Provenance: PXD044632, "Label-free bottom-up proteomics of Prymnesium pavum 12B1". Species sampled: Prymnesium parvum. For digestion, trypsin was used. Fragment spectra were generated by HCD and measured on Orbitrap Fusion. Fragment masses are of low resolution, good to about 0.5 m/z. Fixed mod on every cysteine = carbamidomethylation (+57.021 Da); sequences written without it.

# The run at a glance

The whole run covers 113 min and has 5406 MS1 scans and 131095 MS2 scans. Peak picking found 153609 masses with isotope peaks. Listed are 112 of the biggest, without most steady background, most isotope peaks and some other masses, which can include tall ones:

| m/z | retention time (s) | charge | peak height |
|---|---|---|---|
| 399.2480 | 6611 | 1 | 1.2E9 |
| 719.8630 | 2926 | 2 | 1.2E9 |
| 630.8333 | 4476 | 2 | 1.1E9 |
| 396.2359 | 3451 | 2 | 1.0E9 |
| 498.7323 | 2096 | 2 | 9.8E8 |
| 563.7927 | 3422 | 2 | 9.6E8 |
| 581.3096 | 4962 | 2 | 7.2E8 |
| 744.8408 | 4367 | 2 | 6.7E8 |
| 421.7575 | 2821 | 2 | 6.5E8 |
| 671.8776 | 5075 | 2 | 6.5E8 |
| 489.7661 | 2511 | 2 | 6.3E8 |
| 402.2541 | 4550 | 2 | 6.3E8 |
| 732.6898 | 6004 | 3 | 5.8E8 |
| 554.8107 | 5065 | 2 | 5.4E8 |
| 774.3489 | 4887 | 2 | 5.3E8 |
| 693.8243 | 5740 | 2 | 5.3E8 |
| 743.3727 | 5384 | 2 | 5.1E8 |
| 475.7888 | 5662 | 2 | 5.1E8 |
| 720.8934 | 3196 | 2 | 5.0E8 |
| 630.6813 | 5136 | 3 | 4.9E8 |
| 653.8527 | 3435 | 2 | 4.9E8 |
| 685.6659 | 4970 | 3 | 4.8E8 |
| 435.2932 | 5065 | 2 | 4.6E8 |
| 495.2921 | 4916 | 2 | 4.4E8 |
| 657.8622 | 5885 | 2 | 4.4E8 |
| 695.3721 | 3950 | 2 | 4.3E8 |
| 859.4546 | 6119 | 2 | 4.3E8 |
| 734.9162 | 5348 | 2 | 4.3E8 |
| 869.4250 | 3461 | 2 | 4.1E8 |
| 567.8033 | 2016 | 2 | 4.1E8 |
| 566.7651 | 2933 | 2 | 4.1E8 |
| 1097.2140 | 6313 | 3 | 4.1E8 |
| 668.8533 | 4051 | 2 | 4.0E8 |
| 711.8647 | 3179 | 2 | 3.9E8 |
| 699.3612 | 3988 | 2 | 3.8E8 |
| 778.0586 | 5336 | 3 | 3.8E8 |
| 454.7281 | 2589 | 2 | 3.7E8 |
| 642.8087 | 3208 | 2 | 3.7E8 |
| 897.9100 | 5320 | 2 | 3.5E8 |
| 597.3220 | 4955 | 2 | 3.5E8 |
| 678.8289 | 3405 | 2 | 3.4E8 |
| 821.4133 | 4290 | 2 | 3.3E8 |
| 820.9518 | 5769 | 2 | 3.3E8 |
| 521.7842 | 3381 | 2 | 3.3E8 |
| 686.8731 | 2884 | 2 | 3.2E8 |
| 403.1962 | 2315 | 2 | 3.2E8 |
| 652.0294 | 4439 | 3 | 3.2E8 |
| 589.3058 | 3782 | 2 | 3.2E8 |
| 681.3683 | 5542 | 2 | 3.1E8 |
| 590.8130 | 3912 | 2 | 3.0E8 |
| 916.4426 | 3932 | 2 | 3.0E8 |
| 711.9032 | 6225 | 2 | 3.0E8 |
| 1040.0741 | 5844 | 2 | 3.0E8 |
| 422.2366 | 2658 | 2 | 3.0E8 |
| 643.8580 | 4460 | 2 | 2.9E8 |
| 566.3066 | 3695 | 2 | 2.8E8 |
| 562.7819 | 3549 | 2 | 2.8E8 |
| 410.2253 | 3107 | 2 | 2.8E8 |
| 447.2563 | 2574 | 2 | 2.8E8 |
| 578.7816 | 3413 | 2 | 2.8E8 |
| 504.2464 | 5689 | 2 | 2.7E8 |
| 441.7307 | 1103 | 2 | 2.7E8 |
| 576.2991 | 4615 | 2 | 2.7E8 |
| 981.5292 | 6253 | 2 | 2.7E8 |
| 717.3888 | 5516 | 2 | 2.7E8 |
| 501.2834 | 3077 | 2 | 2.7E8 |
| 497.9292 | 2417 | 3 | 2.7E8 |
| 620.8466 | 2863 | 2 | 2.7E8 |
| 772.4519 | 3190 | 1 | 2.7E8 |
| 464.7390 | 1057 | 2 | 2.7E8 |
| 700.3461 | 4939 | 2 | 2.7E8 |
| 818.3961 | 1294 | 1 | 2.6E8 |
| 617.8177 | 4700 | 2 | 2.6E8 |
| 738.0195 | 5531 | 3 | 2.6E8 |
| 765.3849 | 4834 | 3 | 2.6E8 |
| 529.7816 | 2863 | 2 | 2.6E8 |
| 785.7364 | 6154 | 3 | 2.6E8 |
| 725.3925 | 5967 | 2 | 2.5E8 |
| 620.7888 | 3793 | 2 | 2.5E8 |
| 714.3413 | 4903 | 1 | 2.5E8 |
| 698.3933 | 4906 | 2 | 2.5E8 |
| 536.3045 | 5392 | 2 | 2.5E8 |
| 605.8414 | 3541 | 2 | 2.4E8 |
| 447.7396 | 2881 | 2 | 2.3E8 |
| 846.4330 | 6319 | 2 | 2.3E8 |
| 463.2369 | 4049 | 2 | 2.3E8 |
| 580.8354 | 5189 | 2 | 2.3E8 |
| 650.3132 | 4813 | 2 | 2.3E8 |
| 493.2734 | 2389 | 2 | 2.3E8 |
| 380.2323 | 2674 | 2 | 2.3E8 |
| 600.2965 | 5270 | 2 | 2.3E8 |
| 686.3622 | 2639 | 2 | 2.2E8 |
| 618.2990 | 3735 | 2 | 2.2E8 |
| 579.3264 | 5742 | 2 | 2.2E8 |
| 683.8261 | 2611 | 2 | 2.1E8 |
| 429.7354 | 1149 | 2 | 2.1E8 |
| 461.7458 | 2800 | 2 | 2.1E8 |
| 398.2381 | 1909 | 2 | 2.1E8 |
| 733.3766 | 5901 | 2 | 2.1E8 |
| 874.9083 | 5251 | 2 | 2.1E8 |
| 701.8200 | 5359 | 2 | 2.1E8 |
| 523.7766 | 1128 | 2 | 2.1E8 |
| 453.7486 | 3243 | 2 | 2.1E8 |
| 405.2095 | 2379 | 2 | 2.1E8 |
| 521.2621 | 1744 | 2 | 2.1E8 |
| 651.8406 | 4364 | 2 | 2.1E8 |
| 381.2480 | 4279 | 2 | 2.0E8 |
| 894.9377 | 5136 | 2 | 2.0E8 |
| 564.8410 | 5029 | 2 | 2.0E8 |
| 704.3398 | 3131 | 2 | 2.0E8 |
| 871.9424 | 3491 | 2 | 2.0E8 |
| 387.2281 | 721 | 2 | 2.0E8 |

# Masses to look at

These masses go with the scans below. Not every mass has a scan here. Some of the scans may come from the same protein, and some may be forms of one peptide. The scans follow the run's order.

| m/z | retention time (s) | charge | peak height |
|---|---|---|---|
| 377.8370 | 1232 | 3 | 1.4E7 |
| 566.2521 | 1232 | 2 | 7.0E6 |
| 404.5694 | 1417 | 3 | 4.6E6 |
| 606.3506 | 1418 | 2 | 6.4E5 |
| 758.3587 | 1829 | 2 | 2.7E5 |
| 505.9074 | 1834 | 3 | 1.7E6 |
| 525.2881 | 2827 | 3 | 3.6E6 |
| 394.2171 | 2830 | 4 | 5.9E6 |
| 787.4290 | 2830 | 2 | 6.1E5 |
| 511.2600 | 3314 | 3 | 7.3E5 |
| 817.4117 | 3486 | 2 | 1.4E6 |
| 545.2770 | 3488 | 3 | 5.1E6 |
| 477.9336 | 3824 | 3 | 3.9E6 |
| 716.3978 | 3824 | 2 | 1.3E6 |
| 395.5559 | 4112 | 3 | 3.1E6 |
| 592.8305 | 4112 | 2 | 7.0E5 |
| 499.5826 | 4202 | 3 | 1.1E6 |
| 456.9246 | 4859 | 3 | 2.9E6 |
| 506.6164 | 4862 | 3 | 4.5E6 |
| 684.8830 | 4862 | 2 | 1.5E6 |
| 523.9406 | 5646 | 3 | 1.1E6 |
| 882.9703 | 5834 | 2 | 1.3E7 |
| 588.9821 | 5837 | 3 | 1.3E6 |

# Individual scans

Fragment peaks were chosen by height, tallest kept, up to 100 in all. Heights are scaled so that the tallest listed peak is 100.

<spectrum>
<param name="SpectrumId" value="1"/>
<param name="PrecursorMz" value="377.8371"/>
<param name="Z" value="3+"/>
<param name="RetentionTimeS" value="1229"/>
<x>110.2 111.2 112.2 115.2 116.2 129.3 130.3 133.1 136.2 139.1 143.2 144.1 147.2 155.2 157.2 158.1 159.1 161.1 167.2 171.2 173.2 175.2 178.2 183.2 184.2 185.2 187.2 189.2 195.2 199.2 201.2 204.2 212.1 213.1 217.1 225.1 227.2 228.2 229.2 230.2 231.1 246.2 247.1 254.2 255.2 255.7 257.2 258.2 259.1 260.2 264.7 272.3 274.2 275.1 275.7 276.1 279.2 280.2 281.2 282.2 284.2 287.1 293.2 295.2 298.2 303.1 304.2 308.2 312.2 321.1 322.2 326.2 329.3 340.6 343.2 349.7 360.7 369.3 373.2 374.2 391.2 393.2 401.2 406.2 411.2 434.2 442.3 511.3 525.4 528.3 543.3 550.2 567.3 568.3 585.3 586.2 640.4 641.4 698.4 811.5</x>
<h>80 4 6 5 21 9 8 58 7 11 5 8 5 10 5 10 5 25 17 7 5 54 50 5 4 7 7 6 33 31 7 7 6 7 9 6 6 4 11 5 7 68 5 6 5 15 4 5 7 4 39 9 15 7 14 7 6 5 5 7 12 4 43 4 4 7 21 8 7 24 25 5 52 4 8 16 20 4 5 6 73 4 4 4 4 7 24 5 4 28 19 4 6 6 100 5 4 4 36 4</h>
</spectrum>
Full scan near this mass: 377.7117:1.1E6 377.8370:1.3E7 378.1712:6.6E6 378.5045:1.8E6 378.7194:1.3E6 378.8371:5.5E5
Fragment ions: 175.2 (y1 +R); 304.2 (y2 +E); 391.2 (y3 +S); 528.3 (y4 +H); 264.7 (y4(2+)); 585.3 (y5 +G); 698.4 (y6 +I); 349.7 (y6(2+)); 811.5 (y7 +L); 321.1 (b2 +CC); 161.1 (b2(2+)); 434.2 (b3 +L); 274.2 (b4(2+) +I); 158.1 (y1-NH3); 373.2 (y3-H2O); 255.7 (y4-H2O(2+)); 284.2 (y5-H2O(2+)); 133.1 (a1); 293.2 (y5(2+) or a2); 110.2 (immonium H); 586.2 (y5 iso1)
Candidates:
  CCLIGHSER (99%)
From: Triosephosphate isomerase (AB1Y20_020169, A0AB34JWJ5)

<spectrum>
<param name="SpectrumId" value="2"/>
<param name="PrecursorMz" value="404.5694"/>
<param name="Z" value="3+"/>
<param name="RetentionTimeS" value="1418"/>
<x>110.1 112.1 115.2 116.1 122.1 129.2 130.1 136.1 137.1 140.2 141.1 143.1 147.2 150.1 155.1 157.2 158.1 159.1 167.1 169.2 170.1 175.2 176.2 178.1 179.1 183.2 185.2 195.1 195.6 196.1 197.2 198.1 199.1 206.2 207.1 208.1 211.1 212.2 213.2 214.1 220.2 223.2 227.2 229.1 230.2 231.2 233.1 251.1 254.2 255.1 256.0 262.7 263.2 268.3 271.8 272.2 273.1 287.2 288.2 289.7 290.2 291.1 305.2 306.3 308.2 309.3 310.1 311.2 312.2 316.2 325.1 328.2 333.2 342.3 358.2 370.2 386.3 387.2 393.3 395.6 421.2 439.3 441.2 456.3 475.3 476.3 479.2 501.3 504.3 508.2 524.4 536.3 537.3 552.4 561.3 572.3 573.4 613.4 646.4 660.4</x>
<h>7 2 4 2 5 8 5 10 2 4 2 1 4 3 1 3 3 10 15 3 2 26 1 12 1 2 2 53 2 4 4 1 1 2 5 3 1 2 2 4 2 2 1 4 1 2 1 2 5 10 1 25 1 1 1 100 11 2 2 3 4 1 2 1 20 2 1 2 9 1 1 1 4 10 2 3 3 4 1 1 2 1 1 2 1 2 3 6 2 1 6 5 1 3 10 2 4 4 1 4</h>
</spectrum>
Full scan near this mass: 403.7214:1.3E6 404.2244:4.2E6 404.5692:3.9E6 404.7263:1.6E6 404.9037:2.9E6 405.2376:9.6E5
Fragment ions: 147.2 (y1 +K); 333.2 (y2 +W); 167.1 (y2(2+)); 561.3 (y5 +GGN); 660.4 (y6 +V); 214.1 (b2 +GR); 342.3 (b3 +K); 552.4 (b5 +PI); 129.2 (y1-H2O); 272.2 (y5-H2O(2+)); 159.1 (immonium W)
Candidates:
  GRKPIVGGNWK (99%)
From: Triosephosphate isomerase (AB1Y20_020169, A0AB34JWJ5)

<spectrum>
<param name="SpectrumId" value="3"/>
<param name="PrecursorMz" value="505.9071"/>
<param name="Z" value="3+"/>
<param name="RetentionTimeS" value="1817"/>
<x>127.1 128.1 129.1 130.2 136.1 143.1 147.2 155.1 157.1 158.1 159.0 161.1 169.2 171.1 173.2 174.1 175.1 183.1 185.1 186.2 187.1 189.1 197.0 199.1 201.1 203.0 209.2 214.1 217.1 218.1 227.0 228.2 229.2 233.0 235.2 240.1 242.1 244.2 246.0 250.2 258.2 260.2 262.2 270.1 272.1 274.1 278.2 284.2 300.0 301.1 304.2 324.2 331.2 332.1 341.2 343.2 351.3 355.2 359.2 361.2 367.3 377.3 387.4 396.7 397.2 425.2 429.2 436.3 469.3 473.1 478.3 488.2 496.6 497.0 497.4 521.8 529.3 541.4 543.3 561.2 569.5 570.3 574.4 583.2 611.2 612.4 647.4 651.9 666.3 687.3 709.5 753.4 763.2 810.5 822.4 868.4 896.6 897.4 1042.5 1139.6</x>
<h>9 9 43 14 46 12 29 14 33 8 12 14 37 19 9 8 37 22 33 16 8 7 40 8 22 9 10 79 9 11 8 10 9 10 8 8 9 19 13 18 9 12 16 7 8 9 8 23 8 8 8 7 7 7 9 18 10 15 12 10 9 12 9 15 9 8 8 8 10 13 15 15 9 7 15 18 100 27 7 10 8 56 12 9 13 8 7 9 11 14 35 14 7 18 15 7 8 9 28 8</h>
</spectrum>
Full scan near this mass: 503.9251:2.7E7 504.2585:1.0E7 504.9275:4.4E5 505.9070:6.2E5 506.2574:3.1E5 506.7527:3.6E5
Fragment ions: 175.1 (y1 +R); 274.1 (y2 +V); 361.2 (y3 +S); 529.3 (y5 +PA); 666.3 (y6 +H); 753.4 (y7 +S); 868.4 (y8 +D); 478.3 (y9(2+) +S); 1042.5 (y10 +S); 521.8 (y10(2+)); 1139.6 (y11 +P); 570.3 (y11(2+)); 651.9 (y12(2+) +Y); 214.1 (b2 +VN); 561.2 (b5 +YPS); 763.2 (b7 +SD); 157.1 (y1-H2O); 343.2 (y3-H2O); 197.0 (b2-NH3); 359.2 (b3-H2O); 377.3 (y7(2+) or b3); 136.1 (immonium Y)
Candidates:
  VNYPSSDSHPASVR (99%)
From: phenylalanine--tRNA ligase (AB1Y20_021798, A0AB34JN91)

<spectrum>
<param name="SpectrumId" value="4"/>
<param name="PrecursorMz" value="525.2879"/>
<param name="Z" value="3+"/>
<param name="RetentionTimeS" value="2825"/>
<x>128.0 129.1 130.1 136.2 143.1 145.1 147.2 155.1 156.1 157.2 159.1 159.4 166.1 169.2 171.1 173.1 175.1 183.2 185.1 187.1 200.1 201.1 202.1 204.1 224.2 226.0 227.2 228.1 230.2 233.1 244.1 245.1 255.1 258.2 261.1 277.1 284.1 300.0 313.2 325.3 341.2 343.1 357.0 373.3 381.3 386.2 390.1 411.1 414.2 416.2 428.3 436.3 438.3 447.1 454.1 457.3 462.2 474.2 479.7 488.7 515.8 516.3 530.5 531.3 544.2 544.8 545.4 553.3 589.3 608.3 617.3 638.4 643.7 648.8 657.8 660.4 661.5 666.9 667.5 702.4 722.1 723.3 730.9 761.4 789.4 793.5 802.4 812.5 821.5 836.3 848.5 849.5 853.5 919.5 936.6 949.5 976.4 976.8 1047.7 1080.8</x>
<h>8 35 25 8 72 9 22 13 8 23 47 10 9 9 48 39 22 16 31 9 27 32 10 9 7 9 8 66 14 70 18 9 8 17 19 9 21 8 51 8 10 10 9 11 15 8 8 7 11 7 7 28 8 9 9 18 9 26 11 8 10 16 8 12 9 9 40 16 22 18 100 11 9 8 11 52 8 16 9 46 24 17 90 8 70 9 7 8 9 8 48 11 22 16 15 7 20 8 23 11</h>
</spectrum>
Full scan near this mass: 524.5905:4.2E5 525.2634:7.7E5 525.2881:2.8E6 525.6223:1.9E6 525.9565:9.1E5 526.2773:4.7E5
Fragment ions: 147.2 (y1 +K); 284.1 (y2 +H); 381.3 (y3 +P); 438.3 (y4 +G); 723.3 (y7 +PST); 976.4 (y9 +PR); 488.7 (y9(2+)); 1047.7 (y10 +A); 617.3 (y11(2+) +W); 702.4 (y13(2+) +GI); 730.9 (y14(2+) +G); 171.1 (b2 +LG); 228.1 (b3 +G); 341.2 (b4 +I); 129.1 (y1-H2O); 143.1 (a2); 200.1 (a3); 608.3 (y6-H2O or y11-H2O(2+)); 159.1 (immonium W)
Candidates:
  LGGIWAPRPSTGPHK (99%)
From: 40S ribosomal protein S4 (AB1Y20_009861, A0AB34K5G3)

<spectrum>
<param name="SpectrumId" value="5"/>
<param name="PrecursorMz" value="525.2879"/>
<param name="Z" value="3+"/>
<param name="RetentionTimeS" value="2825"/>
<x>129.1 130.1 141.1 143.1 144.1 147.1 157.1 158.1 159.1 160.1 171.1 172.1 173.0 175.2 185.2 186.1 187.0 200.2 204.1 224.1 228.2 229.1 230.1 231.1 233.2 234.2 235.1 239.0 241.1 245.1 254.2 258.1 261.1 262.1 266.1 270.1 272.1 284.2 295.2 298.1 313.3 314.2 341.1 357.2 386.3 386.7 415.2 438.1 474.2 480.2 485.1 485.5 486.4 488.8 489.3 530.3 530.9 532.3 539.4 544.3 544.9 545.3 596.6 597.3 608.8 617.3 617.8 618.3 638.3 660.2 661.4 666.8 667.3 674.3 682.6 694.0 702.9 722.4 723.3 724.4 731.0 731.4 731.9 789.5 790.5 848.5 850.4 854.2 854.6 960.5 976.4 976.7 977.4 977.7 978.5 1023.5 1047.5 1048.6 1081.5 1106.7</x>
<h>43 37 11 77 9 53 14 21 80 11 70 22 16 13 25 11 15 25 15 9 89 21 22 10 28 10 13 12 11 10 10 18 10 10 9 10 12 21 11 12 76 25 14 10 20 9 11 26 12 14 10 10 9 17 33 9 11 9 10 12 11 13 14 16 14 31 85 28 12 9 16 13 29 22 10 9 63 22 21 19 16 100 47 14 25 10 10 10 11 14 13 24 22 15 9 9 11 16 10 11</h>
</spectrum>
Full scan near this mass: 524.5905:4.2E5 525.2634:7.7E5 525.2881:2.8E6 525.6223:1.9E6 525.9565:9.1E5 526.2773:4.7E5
Same precursor as scan 4 and at about the same time. The peaks in common include scan 4's b4, y1, y2, y4, y9(2+), y10, y11(2+) and y14(2+).
Fragment ions: 147.1 (y1 +K); 284.2 (y2 +H); 438.1 (y4 +GP); 539.4 (y5 +T); 488.8 (y9(2+)); 1047.5 (y10 +A); 617.8 (y11(2+) +W); 731.0 (y14(2+) +GGI); 171.1 (b2 +LG); 228.2 (b3 +G); 341.1 (b4 +I); 597.3 (b12(2+)); 129.1 (y1-H2O); 143.1 (a2); 200.2 (a3); 159.1 (immonium W)
Candidates:
  LGGIWAPRPSTGPHK (99%)
From: 40S ribosomal protein S4 (AB1Y20_009861, A0AB34K5G3)

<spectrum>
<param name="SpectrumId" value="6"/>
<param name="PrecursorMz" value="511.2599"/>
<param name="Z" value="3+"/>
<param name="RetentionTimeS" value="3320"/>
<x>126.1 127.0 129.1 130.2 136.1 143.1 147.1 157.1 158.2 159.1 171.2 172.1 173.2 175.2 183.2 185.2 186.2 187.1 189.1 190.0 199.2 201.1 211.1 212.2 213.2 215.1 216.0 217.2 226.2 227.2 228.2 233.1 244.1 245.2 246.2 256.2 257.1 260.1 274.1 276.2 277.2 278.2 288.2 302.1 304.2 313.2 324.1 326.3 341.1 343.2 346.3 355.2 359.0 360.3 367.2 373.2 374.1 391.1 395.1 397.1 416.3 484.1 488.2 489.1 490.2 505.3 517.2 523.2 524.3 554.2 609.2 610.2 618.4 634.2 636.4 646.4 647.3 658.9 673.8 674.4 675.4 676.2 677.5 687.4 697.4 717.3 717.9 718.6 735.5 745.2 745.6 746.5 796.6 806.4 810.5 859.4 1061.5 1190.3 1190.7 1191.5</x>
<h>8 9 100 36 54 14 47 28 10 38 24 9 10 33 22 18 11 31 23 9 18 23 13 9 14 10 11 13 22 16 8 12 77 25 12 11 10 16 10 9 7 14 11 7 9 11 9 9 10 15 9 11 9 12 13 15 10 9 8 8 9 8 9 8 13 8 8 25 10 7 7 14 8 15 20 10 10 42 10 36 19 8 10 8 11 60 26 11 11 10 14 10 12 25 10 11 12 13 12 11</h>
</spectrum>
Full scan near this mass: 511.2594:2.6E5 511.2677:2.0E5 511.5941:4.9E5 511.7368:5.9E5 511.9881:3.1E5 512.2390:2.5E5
Fragment ions: 147.1 (y1 +K); 244.1 (y2 +P); 373.2 (y3 +E); 488.2 (y4 +D); 717.3 (y13(2+)); 187.1 (b2 +VS); 490.2 (b4 +FR); 523.2 (b10(2+)); 129.1 (y1-H2O); 226.2 (y2-H2O); 355.2 (y3-H2O); 159.1 (a2); 646.4 (a6); 674.4 (b6 or y6); 505.3 (precursor-H2O(3+))
Candidates:
  VSFRPSAIGEDEPK (99%)
From: STAS domain-containing protein (AB1Y20_006536, A0AB34IYD1)

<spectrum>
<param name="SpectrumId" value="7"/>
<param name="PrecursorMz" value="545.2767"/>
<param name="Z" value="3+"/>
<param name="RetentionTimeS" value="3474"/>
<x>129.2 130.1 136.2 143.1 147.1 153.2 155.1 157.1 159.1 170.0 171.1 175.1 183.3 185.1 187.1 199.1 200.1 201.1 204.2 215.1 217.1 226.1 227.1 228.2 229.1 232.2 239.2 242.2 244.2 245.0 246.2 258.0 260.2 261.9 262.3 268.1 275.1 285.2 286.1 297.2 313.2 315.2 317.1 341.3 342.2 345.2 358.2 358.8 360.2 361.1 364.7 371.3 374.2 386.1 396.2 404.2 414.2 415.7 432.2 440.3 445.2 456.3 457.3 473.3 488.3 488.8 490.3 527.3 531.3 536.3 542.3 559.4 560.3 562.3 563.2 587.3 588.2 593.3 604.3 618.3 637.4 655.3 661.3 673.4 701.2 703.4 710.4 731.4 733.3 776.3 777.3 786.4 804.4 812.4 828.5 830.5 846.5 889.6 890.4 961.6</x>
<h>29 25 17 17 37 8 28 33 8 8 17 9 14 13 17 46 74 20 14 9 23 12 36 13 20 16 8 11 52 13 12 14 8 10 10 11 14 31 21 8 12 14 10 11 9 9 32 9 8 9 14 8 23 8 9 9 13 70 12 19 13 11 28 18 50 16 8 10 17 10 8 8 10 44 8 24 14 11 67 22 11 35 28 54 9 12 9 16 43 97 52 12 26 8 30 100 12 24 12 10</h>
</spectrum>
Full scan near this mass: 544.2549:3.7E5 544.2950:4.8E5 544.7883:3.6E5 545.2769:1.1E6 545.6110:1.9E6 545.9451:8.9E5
Fragment ions: 147.1 (y1 +K); 244.2 (y2 +P); 358.2 (y3 +N); 457.3 (y4 +V); 604.3 (y5 +F); 733.3 (y6 +E); 830.5 (y7 +P); 415.7 (y7(2+)); 242.2 (b2 +LK); 371.3 (b3 +E); 673.4 (b7); 804.4 (b8 +M); 812.4 (y7-H2O)
Candidates:
  LKETGGSMPEFVNPK (99%)
From: UTP-monosaccharide-1-phosphate uridylyltransferase (AB1Y20_004772, A0AB34IZT6)

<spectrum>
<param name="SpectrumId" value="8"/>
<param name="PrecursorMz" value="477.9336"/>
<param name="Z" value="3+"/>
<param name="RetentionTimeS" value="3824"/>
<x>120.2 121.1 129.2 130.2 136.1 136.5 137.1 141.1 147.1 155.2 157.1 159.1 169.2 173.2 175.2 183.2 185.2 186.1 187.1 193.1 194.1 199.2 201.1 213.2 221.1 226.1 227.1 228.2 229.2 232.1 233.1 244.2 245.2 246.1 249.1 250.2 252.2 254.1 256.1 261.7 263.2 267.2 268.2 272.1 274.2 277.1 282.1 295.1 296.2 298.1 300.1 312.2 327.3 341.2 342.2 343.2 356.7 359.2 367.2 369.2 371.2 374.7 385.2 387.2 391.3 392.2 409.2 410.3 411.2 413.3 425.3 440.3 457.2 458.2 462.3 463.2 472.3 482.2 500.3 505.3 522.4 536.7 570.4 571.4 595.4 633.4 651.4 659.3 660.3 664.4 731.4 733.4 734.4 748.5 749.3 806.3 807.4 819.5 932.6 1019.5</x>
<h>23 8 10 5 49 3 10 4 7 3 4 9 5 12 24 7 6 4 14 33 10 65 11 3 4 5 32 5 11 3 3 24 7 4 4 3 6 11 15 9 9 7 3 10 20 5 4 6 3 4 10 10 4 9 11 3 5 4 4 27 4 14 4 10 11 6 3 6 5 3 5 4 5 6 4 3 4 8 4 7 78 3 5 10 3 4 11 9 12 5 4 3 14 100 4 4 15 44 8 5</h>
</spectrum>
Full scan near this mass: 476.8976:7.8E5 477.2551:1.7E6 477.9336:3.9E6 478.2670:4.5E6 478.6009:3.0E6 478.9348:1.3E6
Fragment ions: 175.2 (y1 +R); 312.2 (y2 +H); 425.3 (y3 +I); 522.4 (y4 +P); 261.7 (y4(2+)); 651.4 (y5 +E); 748.5 (y6 +P); 374.7 (y6(2+)); 819.5 (y7 +A); 410.3 (y7(2+)); 274.2 (y7(3+)); 932.6 (y8 +I); 1019.5 (y9 +S); 660.3 (y12(2+) +LDA); 227.1 (b2 +IL); 342.2 (b3 +D); 413.3 (b4 +A); 500.3 (b5 +S); 391.3 (b8(2+) +IAP); 295.1 (y2-NH3); 505.3 (y4-NH3); 633.4 (y5-H2O); 482.2 (b5-H2O); 199.2 (a2); 749.3 (y6 iso1)
Candidates:
  ILDASIAPEPIHR (99%)
From: Tr-type G domain-containing protein (AB1Y20_002218, A0AB34JAH3)

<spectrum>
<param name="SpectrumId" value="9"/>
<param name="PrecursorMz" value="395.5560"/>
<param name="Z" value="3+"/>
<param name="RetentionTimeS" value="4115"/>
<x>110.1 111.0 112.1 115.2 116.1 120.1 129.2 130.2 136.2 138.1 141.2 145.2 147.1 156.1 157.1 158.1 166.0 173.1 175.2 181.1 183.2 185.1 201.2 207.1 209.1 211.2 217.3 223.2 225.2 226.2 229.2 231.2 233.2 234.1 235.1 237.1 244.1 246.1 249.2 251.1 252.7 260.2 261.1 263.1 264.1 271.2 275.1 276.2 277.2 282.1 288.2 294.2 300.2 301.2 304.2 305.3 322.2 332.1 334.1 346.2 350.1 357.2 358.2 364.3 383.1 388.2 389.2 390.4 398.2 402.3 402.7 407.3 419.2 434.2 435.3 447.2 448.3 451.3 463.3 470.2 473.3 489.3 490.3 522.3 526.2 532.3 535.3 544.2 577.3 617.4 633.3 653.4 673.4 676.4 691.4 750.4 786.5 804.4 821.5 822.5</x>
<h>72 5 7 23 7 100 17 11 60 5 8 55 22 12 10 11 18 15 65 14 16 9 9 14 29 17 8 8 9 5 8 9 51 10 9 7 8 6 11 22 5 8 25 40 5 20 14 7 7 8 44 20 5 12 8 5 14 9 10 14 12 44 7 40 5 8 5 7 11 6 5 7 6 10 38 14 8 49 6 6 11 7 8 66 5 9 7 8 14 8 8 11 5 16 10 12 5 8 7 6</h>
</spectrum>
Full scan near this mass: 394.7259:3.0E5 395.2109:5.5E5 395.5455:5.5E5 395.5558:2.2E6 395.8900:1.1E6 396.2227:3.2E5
Fragment ions: 175.2 (y1 +R); 288.2 (y2 +L); 451.3 (y3 +Y); 522.3 (y4 +A); 653.4 (y5 +M); 750.4 (y6 +P); 821.5 (y7 +A); 364.3 (b3 +LLH); 435.3 (b4 +A); 532.3 (b5 +P); 332.1 (b6(2+) +M); 158.1 (y1-NH3); 271.2 (y2-NH3); 434.2 (y3-NH3); 346.2 (b3-H2O); 110.1 (immonium H); 136.2 (immonium Y)
Candidates:
  LLHAPMAYLR (99%)
From: Glutamyl-tRNA reductase (AB1Y20_010483, A0AB34IS26)

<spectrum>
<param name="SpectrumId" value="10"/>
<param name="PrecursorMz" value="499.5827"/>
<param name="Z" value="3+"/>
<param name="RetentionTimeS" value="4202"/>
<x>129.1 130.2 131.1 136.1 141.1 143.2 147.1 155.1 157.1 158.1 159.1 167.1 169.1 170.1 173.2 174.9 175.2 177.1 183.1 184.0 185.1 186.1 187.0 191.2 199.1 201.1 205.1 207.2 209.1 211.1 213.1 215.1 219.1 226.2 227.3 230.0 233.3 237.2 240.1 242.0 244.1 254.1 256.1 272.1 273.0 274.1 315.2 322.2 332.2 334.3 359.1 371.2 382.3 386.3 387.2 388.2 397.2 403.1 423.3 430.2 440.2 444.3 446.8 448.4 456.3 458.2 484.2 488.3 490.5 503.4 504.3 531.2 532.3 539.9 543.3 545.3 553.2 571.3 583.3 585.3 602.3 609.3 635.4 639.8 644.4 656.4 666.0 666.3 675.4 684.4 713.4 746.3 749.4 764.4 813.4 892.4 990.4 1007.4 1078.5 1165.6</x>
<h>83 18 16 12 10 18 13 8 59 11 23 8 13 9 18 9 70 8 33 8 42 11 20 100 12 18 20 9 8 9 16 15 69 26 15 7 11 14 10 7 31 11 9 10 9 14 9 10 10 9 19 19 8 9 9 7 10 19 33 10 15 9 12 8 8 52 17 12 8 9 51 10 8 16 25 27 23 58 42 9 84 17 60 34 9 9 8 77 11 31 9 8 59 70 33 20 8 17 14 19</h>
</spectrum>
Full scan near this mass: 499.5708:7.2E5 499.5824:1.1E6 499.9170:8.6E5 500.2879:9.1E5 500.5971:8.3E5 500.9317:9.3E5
Fragment ions: 175.2 (y1 +R); 403.1 (y3 +LD); 635.4 (y5 +MT); 764.4 (y6 +E); 446.8 (y7(2+) +K); 1078.5 (y9 +AD); 539.9 (y9(2+)); 1165.6 (y10 +S); 583.3 (y10(2+)); 639.8 (y11(2+) +L); 675.4 (y12(2+) +A); 219.1 (b2 +FA); 332.2 (b3 +L); 490.5 (b5 +SA); 157.1 (y1-H2O); 746.3 (y6-H2O); 990.4 (y8-NH3); 201.1 (b2-H2O); 488.3 (b9-H2O(2+)); 191.2 (a2); 504.3 (y4 or y8(2+))
Candidates:
  FALSADKEMTLDR (99%)
From: Calmodulin (AB1Y20_003034, A0AB34JAQ5)

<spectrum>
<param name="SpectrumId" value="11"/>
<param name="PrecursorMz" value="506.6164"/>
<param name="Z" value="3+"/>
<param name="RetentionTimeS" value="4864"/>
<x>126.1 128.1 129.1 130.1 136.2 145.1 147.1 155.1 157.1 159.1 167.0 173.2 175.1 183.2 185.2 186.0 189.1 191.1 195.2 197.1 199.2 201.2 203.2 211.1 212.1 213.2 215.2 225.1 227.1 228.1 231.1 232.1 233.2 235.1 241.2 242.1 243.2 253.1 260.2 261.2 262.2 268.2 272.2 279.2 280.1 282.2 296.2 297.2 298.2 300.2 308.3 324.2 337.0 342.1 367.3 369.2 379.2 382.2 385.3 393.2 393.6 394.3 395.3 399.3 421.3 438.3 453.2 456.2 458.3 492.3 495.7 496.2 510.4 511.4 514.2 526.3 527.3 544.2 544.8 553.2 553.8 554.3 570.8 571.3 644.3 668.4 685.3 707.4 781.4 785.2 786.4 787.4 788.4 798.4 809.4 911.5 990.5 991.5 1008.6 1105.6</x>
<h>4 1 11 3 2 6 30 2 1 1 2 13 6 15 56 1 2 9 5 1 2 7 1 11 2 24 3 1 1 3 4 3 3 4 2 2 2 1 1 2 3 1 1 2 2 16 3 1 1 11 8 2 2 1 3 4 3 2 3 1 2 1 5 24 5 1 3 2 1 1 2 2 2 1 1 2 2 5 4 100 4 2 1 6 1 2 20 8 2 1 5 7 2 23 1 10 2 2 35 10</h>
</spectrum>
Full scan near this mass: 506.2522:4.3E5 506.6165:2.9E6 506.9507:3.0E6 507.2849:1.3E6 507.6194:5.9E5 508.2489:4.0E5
Fragment ions: 175.1 (y1 +R); 262.2 (y2 +S); 399.3 (y3 +H); 571.3 (y5 +GD); 685.3 (y6 +N); 798.4 (y7 +I); 911.5 (y8 +I); 1008.6 (y9 +P); 1105.6 (y10 +P); 553.2 (y10(2+)); 213.2 (b2 +VL); 300.2 (b3 +S); 668.4 (y6-NH3); 991.5 (y9-NH3); 195.2 (b2-H2O); 282.2 (b3-H2O); 395.3 (b4-H2O); 185.2 (a2); 385.3 (a4)
Candidates:
  VLSLPPIINGDHSR (99%)
From: phenylalanine--tRNA ligase (AB1Y20_021798, A0AB34JN91)

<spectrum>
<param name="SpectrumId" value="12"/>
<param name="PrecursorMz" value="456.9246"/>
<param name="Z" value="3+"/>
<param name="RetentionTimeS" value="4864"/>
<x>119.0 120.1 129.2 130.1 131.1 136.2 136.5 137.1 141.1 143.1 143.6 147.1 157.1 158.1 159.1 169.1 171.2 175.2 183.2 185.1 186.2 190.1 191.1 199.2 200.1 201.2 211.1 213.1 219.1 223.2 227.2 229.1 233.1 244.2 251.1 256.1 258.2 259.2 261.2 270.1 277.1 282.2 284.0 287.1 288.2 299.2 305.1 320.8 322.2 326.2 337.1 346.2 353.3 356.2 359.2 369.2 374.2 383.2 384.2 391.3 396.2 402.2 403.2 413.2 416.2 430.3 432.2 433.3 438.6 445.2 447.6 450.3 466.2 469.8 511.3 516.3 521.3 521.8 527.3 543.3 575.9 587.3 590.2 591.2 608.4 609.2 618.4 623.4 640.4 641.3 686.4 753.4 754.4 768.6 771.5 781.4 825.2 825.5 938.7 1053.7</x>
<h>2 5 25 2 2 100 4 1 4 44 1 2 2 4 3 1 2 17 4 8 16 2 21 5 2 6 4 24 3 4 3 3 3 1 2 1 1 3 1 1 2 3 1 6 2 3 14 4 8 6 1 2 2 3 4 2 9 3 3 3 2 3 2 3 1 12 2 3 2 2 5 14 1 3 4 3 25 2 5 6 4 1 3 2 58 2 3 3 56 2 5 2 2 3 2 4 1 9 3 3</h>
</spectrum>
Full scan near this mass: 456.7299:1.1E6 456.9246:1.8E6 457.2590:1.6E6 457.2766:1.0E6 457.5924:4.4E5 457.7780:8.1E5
Fragment ions: 175.2 (y1 +R); 359.2 (y3 +AL); 430.3 (y4 +A); 543.3 (y5 +L); 640.4 (y6 +P); 320.8 (y6(2+)); 768.6 (y7 +K); 825.5 (y8 +G); 938.7 (y9 +L); 469.8 (y9(2+)); 1053.7 (y10 +D); 527.3 (y10(2+)); 575.9 (y11(2+) +P); 219.1 (b2 +SM); 157.1 (y1-H2O); 158.1 (y1-NH3); 191.1 (a2); 641.3 (y6 iso1)
Candidates:
  SMPDLGKPLAALR (99%)
From: Glutamyl-tRNA reductase (AB1Y20_010483, A0AB34IS26)

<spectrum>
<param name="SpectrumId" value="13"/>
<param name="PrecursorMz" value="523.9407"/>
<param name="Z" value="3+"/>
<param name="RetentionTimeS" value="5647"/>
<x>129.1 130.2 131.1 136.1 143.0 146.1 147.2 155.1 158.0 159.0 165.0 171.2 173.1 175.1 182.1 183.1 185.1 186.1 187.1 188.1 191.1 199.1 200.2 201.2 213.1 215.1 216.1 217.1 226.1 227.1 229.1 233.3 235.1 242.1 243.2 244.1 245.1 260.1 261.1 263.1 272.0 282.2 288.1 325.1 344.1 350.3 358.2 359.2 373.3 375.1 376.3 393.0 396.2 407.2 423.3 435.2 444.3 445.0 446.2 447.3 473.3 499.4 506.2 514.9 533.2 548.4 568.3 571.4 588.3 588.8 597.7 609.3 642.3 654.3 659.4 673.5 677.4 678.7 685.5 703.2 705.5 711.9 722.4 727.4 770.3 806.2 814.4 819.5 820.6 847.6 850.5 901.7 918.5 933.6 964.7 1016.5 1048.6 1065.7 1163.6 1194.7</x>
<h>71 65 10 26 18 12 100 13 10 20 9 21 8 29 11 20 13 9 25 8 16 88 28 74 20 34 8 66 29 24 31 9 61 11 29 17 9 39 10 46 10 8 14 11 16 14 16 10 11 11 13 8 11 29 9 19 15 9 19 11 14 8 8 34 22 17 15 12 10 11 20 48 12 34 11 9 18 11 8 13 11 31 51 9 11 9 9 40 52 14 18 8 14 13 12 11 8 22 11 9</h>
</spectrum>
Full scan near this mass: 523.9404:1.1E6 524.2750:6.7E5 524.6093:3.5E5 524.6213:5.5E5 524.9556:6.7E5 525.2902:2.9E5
Fragment ions: 147.2 (y1 +K); 260.1 (y2 +I); 407.2 (y3 +F); 609.3 (y5 +SD); 722.4 (y6 +I); 850.5 (y7 +K); 1065.7 (y9 +TN); 533.2 (y9(2+)); 1194.7 (y10 +E); 654.3 (y11(2+) +L); 711.9 (y12(2+) +D); 263.1 (b2 +FD); 376.3 (b3 +L); 1048.6 (b9); 1163.6 (b10 +D); 129.1 (y1-H2O); 243.2 (y2-NH3); 393.0 (y10-H2O(3+)); 358.2 (b3-H2O); 235.1 (a2)
Candidates:
  FDLETNKISDFIK (99%)
From: 40S ribosomal protein S4 (AB1Y20_009861, A0AB34K5G3)

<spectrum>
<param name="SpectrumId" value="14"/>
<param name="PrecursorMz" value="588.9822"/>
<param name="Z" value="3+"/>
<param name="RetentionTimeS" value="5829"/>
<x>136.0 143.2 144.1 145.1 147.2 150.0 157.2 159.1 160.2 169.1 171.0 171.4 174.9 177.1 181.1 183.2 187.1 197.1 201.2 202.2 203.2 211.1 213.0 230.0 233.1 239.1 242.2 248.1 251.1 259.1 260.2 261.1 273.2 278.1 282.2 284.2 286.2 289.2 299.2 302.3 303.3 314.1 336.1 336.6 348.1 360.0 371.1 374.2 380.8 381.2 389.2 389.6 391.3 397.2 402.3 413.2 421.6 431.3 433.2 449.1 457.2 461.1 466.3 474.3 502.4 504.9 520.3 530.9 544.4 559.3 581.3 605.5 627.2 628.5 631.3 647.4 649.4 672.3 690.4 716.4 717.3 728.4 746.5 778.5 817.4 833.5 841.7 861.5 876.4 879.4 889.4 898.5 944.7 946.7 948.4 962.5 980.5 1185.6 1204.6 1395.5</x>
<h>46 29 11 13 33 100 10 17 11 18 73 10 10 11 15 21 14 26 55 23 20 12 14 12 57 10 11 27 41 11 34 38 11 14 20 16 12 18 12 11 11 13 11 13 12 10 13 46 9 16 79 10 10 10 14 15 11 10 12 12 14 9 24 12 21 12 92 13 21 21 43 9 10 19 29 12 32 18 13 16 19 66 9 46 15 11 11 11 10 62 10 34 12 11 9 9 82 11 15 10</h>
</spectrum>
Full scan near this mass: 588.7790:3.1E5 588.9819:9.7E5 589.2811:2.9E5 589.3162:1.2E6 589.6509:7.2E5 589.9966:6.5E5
Fragment ions: 147.2 (y1 +K); 260.2 (y2 +L); 520.3 (y4 +PY); 261.1 (y4(2+)); 649.4 (y5 +E); 778.5 (y6 +E); 879.4 (y7 +T); 980.5 (y8 +T); 833.5 (y14(2+)); 171.0 (b2 +VA); 284.2 (b3 +L); 381.2 (b4 +P); 242.2 (y2-H2O); 136.0 (immonium Y)
Candidates:
  VALPYQITTEEPYLK (99%)
From: UTP-monosaccharide-1-phosphate uridylyltransferase (AB1Y20_004772, A0AB34IZT6)

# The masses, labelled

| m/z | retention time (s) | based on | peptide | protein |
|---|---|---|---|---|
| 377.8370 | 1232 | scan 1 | CCLIGHSER | Triosephosphate isomerase (A0AB34JWJ5) |
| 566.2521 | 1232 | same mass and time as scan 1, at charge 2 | CCLIGHSER | Triosephosphate isomerase (A0AB34JWJ5) |
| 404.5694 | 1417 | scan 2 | GRKPIVGGNWK | Triosephosphate isomerase (A0AB34JWJ5) |
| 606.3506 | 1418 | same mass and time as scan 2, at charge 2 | GRKPIVGGNWK | Triosephosphate isomerase (A0AB34JWJ5) |
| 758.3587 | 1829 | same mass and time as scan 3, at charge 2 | VNYPSSDSHPASVR | phenylalanine--tRNA ligase (A0AB34JN91) |
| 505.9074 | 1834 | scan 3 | VNYPSSDSHPASVR | phenylalanine--tRNA ligase (A0AB34JN91) |
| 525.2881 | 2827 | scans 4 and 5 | LGGIWAPRPSTGPHK | 40S ribosomal protein S4 (A0AB34K5G3) |
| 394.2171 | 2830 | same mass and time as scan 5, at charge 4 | LGGIWAPRPSTGPHK | 40S ribosomal protein S4 (A0AB34K5G3) |
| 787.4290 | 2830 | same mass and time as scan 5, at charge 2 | LGGIWAPRPSTGPHK | 40S ribosomal protein S4 (A0AB34K5G3) |
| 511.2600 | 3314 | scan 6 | VSFRPSAIGEDEPK | STAS domain-containing protein (A0AB34IYD1) |
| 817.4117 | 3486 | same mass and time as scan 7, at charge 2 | LKETGGSMPEFVNPK | UTP-monosaccharide-1-phosphate uridylyltransferase (A0AB34IZT6) |
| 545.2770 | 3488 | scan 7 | LKETGGSMPEFVNPK | UTP-monosaccharide-1-phosphate uridylyltransferase (A0AB34IZT6) |
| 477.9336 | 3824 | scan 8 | ILDASIAPEPIHR | Tr-type G domain-containing protein (A0AB34JAH3) |
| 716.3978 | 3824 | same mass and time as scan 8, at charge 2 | ILDASIAPEPIHR | Tr-type G domain-containing protein (A0AB34JAH3) |
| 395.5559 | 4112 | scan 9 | LLHAPMAYLR | Glutamyl-tRNA reductase (A0AB34IS26) |
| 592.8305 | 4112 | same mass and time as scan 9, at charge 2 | LLHAPMAYLR | Glutamyl-tRNA reductase (A0AB34IS26) |
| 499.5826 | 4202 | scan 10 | FALSADKEMTLDR | Calmodulin (A0AB34JAQ5) |
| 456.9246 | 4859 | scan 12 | SMPDLGKPLAALR | Glutamyl-tRNA reductase (A0AB34IS26) |
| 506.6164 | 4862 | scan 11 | VLSLPPIINGDHSR | phenylalanine--tRNA ligase (A0AB34JN91) |
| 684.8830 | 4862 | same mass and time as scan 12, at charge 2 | SMPDLGKPLAALR | Glutamyl-tRNA reductase (A0AB34IS26) |
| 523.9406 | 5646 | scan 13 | FDLETNKISDFIK | 40S ribosomal protein S4 (A0AB34K5G3) |
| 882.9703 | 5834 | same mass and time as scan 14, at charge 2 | VALPYQITTEEPYLK | UTP-monosaccharide-1-phosphate uridylyltransferase (A0AB34IZT6) |
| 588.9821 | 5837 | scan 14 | VALPYQITTEEPYLK | UTP-monosaccharide-1-phosphate uridylyltransferase (A0AB34IZT6) |

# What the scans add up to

- Scans 1 and 2: 2 peptides of Triosephosphate isomerase (AB1Y20_020169, A0AB34JWJ5). These scans cover residues 2-12 and 91-99 of its 262 residues.
- Scans 3 and 11: 2 peptides of phenylalanine--tRNA ligase (AB1Y20_021798, A0AB34JN91). These scans cover residues 229-242 and 288-301 of its 598 residues.
- Scans 4, 5 and 13: 2 peptides of 40S ribosomal protein S4 (AB1Y20_009861, A0AB34K5G3). These scans cover residues 23-37 and 162-174 of its 259 residues.
- Scans 7 and 14: 2 peptides of UTP-monosaccharide-1-phosphate uridylyltransferase (AB1Y20_004772, A0AB34IZT6). These scans cover residues 126-140 and 358-372 of its 597 residues.
- Scans 9 and 12: 2 peptides of Glutamyl-tRNA reductase (AB1Y20_010483, A0AB34IS26). These scans cover residues 284-296 and 510-519 of its 541 residues.